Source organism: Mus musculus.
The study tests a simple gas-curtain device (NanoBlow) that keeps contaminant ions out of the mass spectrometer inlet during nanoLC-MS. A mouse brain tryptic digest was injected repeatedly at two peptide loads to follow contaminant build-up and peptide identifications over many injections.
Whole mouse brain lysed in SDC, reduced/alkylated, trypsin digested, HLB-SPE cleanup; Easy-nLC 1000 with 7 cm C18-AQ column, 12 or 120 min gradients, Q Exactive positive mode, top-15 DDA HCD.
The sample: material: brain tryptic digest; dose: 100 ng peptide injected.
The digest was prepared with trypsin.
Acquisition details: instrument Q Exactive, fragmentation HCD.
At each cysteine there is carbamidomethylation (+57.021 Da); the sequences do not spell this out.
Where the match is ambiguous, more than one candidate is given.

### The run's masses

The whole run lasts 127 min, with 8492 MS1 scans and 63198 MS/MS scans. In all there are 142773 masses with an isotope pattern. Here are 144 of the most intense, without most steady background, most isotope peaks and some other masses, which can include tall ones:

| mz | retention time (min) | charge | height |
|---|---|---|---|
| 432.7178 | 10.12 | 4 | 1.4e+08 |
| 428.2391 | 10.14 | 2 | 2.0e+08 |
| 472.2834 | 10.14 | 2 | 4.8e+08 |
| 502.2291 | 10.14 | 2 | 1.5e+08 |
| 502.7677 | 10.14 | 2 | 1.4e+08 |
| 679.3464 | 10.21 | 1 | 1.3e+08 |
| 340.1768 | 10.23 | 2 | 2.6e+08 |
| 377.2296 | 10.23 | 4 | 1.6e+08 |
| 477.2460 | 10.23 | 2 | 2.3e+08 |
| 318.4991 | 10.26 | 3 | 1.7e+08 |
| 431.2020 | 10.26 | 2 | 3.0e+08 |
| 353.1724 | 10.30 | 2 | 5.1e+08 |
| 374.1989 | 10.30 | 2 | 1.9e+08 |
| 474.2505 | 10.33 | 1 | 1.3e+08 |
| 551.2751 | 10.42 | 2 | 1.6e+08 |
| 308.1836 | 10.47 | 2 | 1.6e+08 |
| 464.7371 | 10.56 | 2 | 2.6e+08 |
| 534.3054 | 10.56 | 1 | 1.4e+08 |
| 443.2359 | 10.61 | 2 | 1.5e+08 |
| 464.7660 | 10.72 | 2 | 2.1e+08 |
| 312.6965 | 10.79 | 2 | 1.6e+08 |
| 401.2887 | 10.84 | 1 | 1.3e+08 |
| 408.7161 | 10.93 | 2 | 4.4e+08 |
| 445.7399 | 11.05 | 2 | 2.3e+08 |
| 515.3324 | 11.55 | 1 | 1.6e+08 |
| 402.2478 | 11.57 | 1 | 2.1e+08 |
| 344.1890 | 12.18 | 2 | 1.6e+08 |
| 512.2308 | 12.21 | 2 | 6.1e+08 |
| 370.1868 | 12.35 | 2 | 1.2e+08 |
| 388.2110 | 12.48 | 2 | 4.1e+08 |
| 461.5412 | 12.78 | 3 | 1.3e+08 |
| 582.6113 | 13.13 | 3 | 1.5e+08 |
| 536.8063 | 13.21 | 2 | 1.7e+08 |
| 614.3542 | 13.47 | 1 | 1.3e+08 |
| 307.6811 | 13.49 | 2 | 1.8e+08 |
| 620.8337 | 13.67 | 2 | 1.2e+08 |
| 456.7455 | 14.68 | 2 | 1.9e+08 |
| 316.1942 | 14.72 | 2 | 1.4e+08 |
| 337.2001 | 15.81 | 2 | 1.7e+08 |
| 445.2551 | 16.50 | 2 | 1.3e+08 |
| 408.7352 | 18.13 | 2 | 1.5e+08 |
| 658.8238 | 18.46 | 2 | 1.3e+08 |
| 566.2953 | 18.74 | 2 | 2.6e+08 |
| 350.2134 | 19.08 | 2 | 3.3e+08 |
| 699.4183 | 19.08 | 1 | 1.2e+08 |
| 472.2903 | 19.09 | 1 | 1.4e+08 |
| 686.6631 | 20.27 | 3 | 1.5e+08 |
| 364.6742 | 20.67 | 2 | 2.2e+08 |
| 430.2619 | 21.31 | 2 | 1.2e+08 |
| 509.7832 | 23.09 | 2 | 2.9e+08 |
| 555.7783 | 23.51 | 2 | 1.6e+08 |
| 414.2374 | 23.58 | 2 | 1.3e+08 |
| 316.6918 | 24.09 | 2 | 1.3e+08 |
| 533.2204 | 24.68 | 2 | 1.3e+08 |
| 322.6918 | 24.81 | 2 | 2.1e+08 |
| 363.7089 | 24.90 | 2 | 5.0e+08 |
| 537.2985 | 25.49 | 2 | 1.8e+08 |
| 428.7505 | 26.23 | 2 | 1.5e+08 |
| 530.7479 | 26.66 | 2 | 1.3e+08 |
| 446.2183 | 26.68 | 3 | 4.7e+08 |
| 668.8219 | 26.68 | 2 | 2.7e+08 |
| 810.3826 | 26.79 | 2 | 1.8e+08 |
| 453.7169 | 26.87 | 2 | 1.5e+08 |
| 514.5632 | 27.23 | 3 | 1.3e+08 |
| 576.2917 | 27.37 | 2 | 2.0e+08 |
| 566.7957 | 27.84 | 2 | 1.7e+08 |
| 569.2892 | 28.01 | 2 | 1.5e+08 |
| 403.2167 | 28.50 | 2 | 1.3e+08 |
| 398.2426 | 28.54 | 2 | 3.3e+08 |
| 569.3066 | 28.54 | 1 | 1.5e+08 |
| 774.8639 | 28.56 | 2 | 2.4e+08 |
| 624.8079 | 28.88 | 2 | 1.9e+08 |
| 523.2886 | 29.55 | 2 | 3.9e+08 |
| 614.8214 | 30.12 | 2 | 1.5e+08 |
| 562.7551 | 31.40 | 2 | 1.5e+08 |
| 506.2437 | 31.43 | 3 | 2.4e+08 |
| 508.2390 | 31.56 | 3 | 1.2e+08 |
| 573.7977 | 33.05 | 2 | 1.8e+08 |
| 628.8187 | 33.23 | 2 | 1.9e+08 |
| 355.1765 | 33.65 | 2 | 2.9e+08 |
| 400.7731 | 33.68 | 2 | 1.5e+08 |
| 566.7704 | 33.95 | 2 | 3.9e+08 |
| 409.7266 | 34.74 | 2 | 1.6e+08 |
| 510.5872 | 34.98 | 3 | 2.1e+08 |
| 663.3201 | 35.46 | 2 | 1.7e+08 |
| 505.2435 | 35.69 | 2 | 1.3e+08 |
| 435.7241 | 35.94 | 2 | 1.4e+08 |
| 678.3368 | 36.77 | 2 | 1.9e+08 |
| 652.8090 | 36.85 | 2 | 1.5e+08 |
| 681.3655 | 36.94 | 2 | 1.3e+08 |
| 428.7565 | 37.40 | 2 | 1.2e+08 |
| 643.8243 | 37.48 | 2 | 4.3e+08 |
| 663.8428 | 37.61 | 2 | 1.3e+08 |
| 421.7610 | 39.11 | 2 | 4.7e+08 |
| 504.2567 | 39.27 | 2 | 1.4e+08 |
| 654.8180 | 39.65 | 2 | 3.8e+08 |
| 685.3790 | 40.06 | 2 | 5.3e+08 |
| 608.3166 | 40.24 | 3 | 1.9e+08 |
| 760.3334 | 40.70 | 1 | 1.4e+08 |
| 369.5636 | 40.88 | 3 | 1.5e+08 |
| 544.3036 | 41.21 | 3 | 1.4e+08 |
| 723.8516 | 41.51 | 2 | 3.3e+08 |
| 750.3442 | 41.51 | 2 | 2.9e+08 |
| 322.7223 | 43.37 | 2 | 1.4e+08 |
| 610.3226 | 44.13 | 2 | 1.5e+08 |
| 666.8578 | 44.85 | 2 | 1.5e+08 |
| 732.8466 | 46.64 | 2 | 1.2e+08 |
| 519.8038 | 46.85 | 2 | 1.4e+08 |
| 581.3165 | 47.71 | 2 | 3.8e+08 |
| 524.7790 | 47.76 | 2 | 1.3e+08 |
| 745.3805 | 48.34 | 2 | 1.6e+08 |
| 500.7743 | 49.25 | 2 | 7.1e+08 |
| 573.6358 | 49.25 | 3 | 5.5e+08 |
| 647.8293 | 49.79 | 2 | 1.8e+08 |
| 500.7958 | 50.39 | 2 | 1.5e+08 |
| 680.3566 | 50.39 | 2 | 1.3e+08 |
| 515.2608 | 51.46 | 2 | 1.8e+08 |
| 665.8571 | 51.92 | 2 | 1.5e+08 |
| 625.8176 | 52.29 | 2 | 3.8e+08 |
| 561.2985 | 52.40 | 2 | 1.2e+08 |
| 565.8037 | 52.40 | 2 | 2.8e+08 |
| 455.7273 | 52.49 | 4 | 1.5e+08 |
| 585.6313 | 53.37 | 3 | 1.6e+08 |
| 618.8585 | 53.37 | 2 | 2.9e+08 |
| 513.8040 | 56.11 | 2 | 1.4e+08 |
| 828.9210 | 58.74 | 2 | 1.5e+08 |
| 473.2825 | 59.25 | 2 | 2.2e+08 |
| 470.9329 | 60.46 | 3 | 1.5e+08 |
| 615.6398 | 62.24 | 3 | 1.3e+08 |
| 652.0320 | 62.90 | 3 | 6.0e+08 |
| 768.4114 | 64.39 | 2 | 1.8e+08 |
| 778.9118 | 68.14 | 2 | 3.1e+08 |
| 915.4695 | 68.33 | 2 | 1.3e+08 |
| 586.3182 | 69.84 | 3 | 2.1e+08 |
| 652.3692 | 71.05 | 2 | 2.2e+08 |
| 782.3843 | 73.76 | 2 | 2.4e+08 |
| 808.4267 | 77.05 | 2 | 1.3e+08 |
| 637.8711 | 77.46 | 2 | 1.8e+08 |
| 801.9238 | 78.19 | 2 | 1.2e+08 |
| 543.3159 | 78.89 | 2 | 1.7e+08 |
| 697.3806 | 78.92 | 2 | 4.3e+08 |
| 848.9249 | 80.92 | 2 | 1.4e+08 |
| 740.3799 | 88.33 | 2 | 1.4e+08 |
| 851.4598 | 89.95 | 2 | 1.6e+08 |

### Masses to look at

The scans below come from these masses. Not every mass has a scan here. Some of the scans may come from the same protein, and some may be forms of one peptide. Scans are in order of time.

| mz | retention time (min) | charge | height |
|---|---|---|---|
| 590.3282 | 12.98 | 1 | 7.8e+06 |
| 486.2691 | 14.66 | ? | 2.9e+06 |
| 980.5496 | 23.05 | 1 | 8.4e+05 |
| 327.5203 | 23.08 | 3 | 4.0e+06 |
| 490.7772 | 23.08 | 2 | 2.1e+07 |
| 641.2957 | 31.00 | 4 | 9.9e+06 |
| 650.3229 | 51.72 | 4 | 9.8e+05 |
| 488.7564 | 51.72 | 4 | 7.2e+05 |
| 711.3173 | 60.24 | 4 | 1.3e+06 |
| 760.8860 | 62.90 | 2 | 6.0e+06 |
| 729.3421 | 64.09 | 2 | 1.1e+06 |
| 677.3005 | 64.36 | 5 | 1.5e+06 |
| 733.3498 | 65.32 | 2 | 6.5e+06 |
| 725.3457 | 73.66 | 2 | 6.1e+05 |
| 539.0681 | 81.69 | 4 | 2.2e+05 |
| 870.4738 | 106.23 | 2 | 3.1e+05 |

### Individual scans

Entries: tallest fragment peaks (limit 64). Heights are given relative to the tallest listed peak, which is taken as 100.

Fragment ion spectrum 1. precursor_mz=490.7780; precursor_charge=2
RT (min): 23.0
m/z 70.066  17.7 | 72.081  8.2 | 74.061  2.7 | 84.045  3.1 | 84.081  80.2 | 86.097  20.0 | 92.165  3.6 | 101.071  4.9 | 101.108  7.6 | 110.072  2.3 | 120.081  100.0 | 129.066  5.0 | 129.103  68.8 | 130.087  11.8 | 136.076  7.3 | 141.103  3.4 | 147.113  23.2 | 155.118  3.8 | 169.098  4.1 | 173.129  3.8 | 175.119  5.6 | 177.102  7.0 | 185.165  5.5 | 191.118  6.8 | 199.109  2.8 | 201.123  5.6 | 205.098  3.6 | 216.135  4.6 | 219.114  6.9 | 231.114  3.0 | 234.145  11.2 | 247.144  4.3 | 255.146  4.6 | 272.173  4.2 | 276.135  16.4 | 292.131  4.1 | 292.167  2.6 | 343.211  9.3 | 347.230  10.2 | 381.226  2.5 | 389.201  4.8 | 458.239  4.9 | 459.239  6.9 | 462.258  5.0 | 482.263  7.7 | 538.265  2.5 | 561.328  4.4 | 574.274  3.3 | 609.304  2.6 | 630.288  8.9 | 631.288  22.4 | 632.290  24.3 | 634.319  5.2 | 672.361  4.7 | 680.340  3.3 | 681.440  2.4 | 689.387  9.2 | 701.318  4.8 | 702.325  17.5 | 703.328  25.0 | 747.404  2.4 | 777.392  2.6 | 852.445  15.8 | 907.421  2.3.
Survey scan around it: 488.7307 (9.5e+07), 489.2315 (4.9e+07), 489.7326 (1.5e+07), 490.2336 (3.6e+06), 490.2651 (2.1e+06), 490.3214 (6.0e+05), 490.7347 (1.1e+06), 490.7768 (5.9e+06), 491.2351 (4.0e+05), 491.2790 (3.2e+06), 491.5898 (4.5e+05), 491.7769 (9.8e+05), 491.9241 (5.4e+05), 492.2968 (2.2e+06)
Putative peptide: KYQVDLSK (confidence 0.99)
From: Sodium/potassium-transporting ATPase subunit alpha-2 (Atp1a2, Q6PIE5)
Interpreted peaks: Imm-V = 72.081 | Imm-Q-17 = 84.045 | Imm-K-17 = 84.081 | Imm-L/I = 86.097 | Imm-Q = 101.071 | a1 = 101.108 | y1-18 = 129.103 | y1-17 = 130.087 | Imm-Y = 136.076 | y1 = 147.113 | y2-18 = 216.135 | y2 = 234.145 | b2 = 292.167 | y3 = 347.230 | y4 = 462.258 | parent-17^2 = 482.263 | y5 = 561.328 | b5 = 634.319 | y6-17 = 672.361 | y6 = 689.387 | b6 = 747.404 | y7 = 852.445

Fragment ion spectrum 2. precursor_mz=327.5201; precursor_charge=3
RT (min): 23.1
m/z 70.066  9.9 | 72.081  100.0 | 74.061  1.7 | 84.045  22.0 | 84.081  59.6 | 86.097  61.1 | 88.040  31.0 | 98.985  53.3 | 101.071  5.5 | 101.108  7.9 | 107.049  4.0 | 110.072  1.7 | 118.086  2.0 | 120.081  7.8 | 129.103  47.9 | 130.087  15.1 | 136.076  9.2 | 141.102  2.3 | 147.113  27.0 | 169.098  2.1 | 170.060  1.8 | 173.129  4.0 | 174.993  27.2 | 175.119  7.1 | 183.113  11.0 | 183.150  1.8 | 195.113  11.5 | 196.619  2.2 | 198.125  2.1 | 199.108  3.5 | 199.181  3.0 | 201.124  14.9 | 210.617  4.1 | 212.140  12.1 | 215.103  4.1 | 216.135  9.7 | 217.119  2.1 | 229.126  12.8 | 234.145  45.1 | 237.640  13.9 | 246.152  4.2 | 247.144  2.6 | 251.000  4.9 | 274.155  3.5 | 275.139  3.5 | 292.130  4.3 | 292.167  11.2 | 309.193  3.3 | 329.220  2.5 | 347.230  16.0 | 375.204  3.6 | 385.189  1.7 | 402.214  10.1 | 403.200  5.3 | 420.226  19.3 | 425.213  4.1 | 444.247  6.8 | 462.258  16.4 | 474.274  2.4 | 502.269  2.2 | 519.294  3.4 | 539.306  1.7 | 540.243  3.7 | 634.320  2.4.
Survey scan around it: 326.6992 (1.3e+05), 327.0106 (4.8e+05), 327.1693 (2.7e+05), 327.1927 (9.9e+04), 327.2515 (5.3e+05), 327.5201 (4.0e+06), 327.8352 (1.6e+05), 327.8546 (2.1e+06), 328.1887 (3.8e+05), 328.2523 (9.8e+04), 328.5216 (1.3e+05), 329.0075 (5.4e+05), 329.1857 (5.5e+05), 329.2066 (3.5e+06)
Same neutral mass as scan 1, at another charge and at about the same time. Shared peaks include scan 1's b2, b5, y1, y2, y3 and y4.
Putative peptide: KYQVDLSK (confidence 0.99)
From: Sodium/potassium-transporting ATPase subunit alpha-2 (Atp1a2, Q6PIE5)
Interpreted peaks: Imm-V = 72.081 | y1^2 = 74.061 | Imm-Q-17 = 84.045 | Imm-K-17 = 84.081 | Imm-L/I = 86.097 | Imm-D = 88.040 | Imm-Q = 101.071 | a1 = 101.108 | y1-18 = 129.103 | y1-17 = 130.087 | Imm-Y = 136.076 | y1 = 147.113 | int LS-28 = 173.129 | int LS-18 = 183.113 | int LS = 201.124 | b3^2 = 210.617 | int VD = 215.103 | y2-18 = 216.135 | y2-17 = 217.119 | y2 = 234.145 | b2-18 = 274.155 | b2-17 = 275.139 | int YQ = 292.130 | b2 = 292.167 | y3-18 = 329.220 | y3 = 347.230 | b3-18 = 402.214 | b3-17 = 403.200 | b3 = 420.226 | y4-18 = 444.247 | y4 = 462.258 | b4-17 = 502.269 | b4 = 519.294 | b5 = 634.320

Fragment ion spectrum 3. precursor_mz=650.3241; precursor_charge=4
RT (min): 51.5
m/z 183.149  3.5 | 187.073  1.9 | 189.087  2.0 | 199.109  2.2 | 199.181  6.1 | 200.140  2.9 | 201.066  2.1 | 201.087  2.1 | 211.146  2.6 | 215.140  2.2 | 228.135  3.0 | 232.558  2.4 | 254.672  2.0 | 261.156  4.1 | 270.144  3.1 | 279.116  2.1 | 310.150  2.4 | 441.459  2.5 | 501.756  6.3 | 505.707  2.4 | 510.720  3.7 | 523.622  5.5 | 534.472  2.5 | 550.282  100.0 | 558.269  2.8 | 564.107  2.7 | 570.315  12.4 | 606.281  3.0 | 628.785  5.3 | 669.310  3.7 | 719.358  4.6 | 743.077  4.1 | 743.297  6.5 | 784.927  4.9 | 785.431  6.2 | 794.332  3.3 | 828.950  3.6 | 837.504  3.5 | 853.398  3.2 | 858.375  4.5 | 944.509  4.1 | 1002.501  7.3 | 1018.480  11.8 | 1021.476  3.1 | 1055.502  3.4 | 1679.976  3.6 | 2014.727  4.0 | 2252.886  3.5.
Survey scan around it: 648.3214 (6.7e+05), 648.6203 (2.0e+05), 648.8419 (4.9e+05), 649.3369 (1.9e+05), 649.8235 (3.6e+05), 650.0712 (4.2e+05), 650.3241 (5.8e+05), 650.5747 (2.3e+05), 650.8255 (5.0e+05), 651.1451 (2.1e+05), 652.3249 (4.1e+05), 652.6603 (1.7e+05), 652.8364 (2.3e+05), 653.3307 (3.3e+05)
Putative peptide: TSSDHTNPTSPLLVKPSDLSEENK as its M+2 isotope (confidence 0.85)
From: RalBP1-associated Eps domain-containing protein 1 (Reps1, O54916)
Interpreted peaks: b2 = 189.087 | y2 = 261.156 | b10-18^2 = 505.707 | y14^3 = 523.622 | y5 = 606.281 | y6 = 719.358 | b7 = 743.297 | y14^2 = 784.927 | y14^2 isotope = 785.431 | y9 = 1018.480

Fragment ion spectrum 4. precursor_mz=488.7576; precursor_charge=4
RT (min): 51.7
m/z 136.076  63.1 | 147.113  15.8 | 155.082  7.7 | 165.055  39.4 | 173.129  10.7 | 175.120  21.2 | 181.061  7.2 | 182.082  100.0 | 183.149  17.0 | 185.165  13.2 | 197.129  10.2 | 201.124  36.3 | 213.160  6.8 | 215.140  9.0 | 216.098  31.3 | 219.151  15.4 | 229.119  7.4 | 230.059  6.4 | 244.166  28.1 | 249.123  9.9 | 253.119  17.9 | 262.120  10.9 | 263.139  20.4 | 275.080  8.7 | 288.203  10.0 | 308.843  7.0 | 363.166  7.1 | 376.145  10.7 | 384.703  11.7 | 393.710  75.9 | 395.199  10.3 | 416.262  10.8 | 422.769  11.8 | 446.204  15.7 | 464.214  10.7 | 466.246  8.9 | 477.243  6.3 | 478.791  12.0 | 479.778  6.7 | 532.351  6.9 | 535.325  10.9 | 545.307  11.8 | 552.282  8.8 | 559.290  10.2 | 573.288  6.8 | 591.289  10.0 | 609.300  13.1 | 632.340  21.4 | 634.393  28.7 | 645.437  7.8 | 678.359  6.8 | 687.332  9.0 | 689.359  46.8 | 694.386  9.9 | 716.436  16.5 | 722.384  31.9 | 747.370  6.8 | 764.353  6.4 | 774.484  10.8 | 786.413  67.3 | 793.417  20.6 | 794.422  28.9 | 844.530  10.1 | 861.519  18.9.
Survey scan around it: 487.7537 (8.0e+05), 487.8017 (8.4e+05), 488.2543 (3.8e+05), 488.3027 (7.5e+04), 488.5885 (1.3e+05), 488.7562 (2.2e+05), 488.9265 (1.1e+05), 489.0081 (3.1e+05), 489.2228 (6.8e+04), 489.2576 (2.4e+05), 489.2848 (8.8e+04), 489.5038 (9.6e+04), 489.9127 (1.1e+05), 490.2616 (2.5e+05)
Putative peptide: SKELDNFCNPIVYKPK (confidence 0.90)
From: Heat shock 70 kDa protein 4L (Hspa4l, P48722)
Interpreted peaks: Imm-Y = 136.076 | y1 = 147.113 | y2 = 244.166 | y7^2 = 422.769 | y4 = 535.325 | b5 = 573.288 | y5 = 634.393 | b6 = 687.332 | y7 = 844.530

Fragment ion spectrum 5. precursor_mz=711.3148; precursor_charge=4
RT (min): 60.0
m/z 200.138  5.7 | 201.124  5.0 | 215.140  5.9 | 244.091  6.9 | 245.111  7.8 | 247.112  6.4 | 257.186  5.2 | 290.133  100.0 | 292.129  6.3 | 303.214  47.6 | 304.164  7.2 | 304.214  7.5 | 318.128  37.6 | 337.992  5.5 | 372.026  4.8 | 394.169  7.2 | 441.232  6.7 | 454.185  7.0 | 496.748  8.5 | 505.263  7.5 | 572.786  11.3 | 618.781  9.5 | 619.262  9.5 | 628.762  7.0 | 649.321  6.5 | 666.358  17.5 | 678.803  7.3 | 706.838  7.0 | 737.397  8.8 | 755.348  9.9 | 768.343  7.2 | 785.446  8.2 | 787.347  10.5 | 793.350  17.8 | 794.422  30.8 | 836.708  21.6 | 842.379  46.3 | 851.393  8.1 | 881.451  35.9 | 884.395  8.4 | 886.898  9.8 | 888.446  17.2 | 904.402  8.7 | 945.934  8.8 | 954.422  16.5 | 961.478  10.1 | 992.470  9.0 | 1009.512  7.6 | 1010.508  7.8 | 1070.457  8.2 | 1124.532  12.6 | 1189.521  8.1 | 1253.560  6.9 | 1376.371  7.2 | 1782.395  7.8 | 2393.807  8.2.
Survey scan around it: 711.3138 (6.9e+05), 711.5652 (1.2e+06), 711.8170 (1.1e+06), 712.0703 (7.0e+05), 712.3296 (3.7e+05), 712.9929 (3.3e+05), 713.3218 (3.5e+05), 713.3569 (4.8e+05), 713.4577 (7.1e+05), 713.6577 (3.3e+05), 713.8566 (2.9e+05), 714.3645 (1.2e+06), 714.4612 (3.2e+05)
Putative peptide: MWFDNQIHEADTTEDQSGATFDKR (confidence 0.99)
From: Sodium/potassium-transporting ATPase subunit alpha-2 (Atp1a2, Q6PIE5)
Interpreted peaks: int DQ = 244.091 | a2 = 290.133 | y2 = 303.214 | b2 = 318.128 | y8^2 = 441.232 | y9-17^2 = 496.748 | y9^2 = 505.263 | y11-17^2 = 618.781 | y5-17 = 649.321 | y5 = 666.358 | y6 = 737.397 | y21^3 = 793.350 | y7 = 794.422 | y22^3 = 842.379 | y8 = 881.451 | y23^3 = 904.402 | y17^2 = 954.422 | y9-17 = 992.470 | y9 = 1009.512 | y9 isotope = 1010.508 | y10 = 1124.532 | y21^2 = 1189.521 | y11 = 1253.560

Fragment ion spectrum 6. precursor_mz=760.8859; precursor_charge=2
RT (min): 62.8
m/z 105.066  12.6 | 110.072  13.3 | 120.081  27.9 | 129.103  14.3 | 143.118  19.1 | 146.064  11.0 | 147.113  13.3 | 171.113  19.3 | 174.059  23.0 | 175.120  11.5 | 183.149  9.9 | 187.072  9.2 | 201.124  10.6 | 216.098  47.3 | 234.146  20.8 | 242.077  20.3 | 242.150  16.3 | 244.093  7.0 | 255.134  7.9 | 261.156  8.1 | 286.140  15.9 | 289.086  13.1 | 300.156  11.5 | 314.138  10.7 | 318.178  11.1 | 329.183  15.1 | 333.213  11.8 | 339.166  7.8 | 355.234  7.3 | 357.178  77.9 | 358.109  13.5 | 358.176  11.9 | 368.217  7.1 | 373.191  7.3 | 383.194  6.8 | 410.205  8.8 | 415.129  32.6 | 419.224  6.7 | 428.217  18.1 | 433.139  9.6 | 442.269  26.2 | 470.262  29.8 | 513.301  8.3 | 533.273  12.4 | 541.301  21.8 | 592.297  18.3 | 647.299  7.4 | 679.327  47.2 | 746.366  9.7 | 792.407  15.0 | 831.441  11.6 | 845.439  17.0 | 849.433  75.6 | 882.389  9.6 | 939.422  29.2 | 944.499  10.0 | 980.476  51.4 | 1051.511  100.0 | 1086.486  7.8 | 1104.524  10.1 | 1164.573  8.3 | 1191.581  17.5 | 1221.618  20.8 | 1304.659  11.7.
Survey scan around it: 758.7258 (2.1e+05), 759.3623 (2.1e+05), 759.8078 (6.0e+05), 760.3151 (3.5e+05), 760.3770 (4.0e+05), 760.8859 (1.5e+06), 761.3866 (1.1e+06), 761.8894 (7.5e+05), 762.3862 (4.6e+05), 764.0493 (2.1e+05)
Putative peptide: ADIGIAMGISGSDVSK (confidence 0.99)
From: Sodium/potassium-transporting ATPase subunit alpha-2 (Atp1a2, Q6PIE5)
Interpreted peaks: y1-18 = 129.103 | int IG-28 = 143.118 | y1 = 147.113 | int IG = 171.113 | b2 = 187.072 | int IS = 201.124 | y2 = 234.146 | int GIA = 242.150 | int DIG = 286.140 | b3 = 300.156 | y3 = 333.213 | b4-18 = 339.166 | int IGIA = 355.234 | b4 = 357.178 | int GIAM = 373.191 | a5 = 442.269 | b5 = 470.262 | a6 = 513.301 | b6 = 541.301 | y6 = 592.297 | y7 = 679.327 | y8 = 792.407 | y9 = 849.433 | y10 = 980.476 | y11 = 1051.511 | y13 = 1221.618
Likely also present: SQLSCVVVDDIER, charge 2, m/z 760.37; its peaks: y1 = 175.120 | b2 = 216.098 | b3 = 329.183 | y5 = 647.299 | y6 = 746.366 | y7 = 845.439 | y11 = 1304.659

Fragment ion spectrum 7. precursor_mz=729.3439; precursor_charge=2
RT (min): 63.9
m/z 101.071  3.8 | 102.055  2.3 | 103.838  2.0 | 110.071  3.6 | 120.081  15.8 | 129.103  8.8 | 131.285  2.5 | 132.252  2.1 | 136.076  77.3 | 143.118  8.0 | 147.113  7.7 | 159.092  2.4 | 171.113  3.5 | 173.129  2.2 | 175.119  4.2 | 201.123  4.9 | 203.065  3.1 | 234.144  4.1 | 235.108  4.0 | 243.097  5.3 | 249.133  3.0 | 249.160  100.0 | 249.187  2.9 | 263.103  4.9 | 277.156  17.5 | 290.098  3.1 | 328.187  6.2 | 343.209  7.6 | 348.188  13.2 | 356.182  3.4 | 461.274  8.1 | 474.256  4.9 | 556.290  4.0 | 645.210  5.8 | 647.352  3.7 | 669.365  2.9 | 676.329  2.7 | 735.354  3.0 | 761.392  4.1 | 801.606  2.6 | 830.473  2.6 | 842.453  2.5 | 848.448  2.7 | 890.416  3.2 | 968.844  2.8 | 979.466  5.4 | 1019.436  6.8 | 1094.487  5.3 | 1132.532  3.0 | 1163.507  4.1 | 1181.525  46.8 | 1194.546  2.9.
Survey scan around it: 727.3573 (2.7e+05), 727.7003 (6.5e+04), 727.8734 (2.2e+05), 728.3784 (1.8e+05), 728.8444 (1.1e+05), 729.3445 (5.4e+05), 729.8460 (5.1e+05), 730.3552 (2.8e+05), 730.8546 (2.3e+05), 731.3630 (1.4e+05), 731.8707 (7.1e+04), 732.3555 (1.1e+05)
Putative peptide: YISDSMNWLNSK (confidence 0.99)
From: Heat shock 70 kDa protein 4L (Hspa4l, P48722)
Interpreted peaks: y1-18 = 129.103 | Imm-Y = 136.076 | y1 = 147.113 | Imm-W = 159.092 | int IS-28 = 173.129 | int IS = 201.123 | int SD = 203.065 | y2 = 234.144 | a2 = 249.160 | b2 = 277.156 | int SDS = 290.098 | y3 = 348.188 | y4 = 461.274 | y5 = 647.352 | y6 = 761.392 | y8 = 979.466 | y9 = 1094.487 | y10-18 = 1163.507 | y10 = 1181.525

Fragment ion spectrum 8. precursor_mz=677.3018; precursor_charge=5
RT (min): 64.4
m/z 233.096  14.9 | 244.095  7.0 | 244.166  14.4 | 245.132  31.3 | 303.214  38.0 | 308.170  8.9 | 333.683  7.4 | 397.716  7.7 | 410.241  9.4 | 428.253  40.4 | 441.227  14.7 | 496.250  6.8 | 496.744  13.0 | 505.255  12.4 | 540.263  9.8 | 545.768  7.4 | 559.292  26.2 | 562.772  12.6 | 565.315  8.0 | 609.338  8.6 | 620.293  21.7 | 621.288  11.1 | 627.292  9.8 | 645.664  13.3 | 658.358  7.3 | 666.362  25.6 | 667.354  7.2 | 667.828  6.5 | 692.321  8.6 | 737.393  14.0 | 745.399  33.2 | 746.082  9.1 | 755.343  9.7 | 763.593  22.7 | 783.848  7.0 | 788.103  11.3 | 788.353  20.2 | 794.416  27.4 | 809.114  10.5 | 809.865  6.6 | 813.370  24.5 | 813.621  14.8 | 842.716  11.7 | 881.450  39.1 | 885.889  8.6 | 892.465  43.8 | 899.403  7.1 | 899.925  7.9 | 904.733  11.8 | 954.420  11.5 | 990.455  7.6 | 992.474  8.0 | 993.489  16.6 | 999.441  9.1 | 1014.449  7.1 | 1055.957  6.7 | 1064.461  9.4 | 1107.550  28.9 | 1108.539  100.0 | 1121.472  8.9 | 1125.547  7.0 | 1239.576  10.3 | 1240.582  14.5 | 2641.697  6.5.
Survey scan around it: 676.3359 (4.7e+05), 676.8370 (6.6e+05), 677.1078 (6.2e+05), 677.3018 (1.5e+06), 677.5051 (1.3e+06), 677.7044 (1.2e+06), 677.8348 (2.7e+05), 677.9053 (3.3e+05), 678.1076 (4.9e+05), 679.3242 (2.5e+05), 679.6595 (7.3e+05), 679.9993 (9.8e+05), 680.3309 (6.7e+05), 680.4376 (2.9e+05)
Putative peptide: MTVAHMWFDNQIHEADTTEDQSGATFDKR as its M+1 isotope (confidence 0.45); or MTVAHMWFDN(+0.98)QIHEADTTEDQSGATFDKR (confidence 0.30); or MTVAHMWFDNQ(+0.98)IHEADTTEDQSGATFDKR (confidence 0.10)
From: Sodium/potassium-transporting ATPase subunit alpha-2 (Atp1a2, Q6PIE5)
Interpreted peaks, assuming the first: b2 = 233.096 | y2 = 303.214 | int VAH = 308.170 | y5^2 = 333.683 | y7^2 = 397.716 | y8^2 = 441.227 | y9-18^2 = 496.250 | y9-17^2 = 496.744 | y9^2 = 505.255 | b5 = 540.263 | y10^2 = 562.772 | y4 = 565.315 | y11^2 = 627.292 | y5 = 666.362 | y6 = 737.393 | y7 = 794.416 | y8 = 881.450 | y16^2 = 885.889 | y17^2 = 954.420 | y9-17 = 992.474 | b17^2 = 1014.449 | b18-18^2 = 1055.957

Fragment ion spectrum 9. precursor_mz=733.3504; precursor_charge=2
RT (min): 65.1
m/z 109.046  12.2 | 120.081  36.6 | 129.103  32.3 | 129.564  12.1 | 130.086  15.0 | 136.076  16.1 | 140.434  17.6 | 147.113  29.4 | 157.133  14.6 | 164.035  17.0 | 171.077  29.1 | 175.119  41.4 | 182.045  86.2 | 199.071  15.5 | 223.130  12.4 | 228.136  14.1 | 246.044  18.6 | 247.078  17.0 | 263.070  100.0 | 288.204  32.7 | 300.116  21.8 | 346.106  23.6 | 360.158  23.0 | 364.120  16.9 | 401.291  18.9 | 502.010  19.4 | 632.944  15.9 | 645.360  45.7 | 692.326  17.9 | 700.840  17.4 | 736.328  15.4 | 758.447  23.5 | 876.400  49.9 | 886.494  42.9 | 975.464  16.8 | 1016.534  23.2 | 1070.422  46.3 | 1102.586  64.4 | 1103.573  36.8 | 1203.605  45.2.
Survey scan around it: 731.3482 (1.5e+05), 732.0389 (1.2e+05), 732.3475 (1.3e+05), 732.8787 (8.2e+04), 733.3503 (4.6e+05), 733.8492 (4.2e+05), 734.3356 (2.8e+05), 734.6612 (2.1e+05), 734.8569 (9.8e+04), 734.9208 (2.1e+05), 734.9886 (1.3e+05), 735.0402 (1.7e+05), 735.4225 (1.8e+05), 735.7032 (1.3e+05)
Putative peptide: DM(+15.99)TSEQLDEILR (confidence 0.99)
From: Sodium/potassium-transporting ATPase subunit alpha-2 (Atp1a2, Q6PIE5)
Interpreted peaks: y1 = 175.119 | b2-64 = 199.071 | b2 = 263.070 | y2 = 288.204 | b3-18 = 346.106 | b3 = 364.120 | y3 = 401.291 | y5 = 645.360 | y6 = 758.447 | y7 = 886.494 | y9 = 1102.586 | y10 = 1203.605

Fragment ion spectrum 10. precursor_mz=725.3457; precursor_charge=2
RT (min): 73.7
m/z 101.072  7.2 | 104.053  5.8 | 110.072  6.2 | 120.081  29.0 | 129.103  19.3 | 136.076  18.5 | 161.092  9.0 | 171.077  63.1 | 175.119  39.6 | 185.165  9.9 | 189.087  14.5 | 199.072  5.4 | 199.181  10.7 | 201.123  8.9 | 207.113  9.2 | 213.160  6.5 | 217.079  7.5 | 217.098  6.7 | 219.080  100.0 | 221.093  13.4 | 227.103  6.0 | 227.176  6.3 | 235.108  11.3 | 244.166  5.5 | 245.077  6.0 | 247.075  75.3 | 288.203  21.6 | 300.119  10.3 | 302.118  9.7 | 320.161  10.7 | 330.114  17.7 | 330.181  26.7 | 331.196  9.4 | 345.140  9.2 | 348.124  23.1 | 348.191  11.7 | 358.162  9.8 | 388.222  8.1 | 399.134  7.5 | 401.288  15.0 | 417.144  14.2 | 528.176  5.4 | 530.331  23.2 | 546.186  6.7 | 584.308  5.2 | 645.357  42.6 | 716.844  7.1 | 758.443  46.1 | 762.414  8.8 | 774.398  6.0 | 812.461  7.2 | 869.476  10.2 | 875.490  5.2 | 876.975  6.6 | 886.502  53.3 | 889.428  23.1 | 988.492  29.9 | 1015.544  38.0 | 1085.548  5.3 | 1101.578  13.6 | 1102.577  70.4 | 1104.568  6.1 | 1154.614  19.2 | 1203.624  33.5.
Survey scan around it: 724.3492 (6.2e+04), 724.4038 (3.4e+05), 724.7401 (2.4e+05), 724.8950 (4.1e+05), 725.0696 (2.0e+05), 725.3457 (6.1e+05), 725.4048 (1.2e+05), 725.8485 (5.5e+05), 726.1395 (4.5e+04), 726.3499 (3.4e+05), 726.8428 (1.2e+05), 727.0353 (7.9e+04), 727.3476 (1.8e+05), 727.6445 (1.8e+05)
Relative to scan 9, this peptide measures about 16.01 Da lighter. Recurring here: scan 9's y1, y2, y3, y5, y6, y7, y9 and y10.
Putative peptide: DMTSEQLDEILR (confidence 0.90)
From: Sodium/potassium-transporting ATPase subunit alpha-2 (Atp1a2, Q6PIE5)
Interpreted peaks: Imm-Q = 101.072 | Imm-M = 104.053 | int TS-28 = 161.092 | int TS-18 = 171.077 | y1 = 175.119 | int TS = 189.087 | int IL-28 = 199.181 | a2 = 219.080 | int IL = 227.176 | int DE = 245.077 | b2 = 247.075 | y2 = 288.203 | b3-18 = 330.114 | int SEQ = 345.140 | b3 = 348.124 | int LDE = 358.162 | y3 = 401.288 | b4-18 = 417.144 | y4 = 530.331 | b5-18 = 546.186 | y5 = 645.357 | y6 = 758.443 | y7-17 = 869.476 | y7 = 886.502 | y8 = 1015.544 | y9-17 = 1085.548 | y9 = 1102.577 | y10 = 1203.624

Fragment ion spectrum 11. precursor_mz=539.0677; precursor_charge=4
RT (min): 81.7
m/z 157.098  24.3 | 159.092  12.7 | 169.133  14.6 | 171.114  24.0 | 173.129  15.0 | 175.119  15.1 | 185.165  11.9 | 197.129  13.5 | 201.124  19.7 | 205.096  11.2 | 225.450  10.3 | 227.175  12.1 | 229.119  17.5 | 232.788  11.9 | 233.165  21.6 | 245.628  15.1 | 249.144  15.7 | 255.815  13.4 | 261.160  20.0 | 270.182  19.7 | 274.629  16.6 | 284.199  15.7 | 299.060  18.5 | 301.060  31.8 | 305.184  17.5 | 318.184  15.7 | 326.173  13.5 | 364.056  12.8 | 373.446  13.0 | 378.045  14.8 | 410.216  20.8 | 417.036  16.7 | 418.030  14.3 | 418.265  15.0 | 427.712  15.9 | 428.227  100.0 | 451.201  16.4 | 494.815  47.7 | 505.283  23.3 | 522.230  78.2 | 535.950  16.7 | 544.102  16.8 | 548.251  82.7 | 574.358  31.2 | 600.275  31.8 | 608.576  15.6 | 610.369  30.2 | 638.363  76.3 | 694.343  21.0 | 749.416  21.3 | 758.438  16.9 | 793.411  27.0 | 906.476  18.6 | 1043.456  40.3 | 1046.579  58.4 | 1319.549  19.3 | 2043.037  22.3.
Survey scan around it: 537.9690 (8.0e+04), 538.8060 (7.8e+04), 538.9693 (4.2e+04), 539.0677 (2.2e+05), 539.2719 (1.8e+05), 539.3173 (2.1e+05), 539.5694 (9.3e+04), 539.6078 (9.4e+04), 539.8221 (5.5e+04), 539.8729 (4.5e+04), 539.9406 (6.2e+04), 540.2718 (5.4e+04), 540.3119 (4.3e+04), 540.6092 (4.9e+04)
Putative peptide: RPSSPLIDIKPVEFGVLSAK (confidence 0.90)
From: Synaptotagmin-17 (Syt17, Q920M7)
Interpreted peaks: y2-17 = 201.124 | int GVL = 270.182 | y3 = 305.184 | int PVE = 326.173 | b4-18 = 410.216 | y4 = 418.265 | b4 = 428.227 | y6 = 574.358 | a6 = 610.369 | b6 = 638.363 | y14^2 = 758.438 | y10 = 1046.579

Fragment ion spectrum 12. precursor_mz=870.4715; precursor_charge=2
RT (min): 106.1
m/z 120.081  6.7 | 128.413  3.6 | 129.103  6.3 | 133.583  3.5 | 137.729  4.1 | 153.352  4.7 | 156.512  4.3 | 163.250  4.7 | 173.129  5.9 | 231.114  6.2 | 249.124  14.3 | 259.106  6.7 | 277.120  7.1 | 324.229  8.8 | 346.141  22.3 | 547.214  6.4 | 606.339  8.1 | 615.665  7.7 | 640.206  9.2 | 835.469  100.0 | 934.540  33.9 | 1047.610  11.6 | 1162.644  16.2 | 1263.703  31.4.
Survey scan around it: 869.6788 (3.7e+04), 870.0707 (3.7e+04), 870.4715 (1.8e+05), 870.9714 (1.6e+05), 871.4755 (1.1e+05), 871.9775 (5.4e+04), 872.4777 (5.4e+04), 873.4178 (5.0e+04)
Putative peptide: EFSITDLVPYSVTLR (confidence 0.90)
From: Heat shock 70 kDa protein 4L (Hspa4l, P48722)
Interpreted peaks: Imm-F = 120.081 | a2 = 249.124 | b2-18 = 259.106 | b2 = 277.120 | b3-18 = 346.141 | y7 = 835.469 | y8 = 934.540 | y9 = 1047.610 | y10 = 1162.644 | y11 = 1263.703

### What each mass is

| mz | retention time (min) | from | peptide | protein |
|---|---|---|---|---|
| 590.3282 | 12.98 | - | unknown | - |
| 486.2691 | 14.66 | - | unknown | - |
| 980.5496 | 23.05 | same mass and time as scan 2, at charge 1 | KYQVDLSK | Atp1a2 |
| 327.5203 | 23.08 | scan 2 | KYQVDLSK | Atp1a2 |
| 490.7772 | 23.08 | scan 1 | KYQVDLSK | Atp1a2 |
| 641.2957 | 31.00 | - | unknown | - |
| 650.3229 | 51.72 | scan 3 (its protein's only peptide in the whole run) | TSSDHTNPTSPLLVKPSDLSEENK as its M+2 isotope | Reps1 (rests on one peptide) |
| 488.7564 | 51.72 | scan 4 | SKELDNFCNPIVYKPK | Hspa4l |
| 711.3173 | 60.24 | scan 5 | MWFDNQIHEADTTEDQSGATFDKR | Atp1a2 |
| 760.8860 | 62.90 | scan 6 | ADIGIAMGISGSDVSK | Atp1a2 |
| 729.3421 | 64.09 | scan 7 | YISDSMNWLNSK | Hspa4l |
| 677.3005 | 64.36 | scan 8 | MTVAHMWFDNQIHEADTTEDQSGATFDKR as its M+1 isotope (modification uncertain) | Atp1a2 |
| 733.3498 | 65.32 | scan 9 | DM(+15.99)TSEQLDEILR | Atp1a2 |
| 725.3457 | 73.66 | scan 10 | DMTSEQLDEILR | Atp1a2 |
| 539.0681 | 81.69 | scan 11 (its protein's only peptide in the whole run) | RPSSPLIDIKPVEFGVLSAK | Syt17 (rests on one peptide) |
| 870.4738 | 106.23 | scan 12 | EFSITDLVPYSVTLR | Hspa4l |

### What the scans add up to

- Scans 1, 2, 5, 6, 8, 9 and 10: 5 peptides of Sodium/potassium-transporting ATPase subunit alpha-2 (Atp1a2, Q6PIE5). These scans cover residues 52-59, 384-412, 669-680 and 725-740 of its 1020 residues.
- Scans 4, 7 and 12: 3 peptides of Heat shock 70 kDa protein 4L (Hspa4l, P48722). These scans cover residues 391-405, 740-751 and 775-790 of its 838 residues.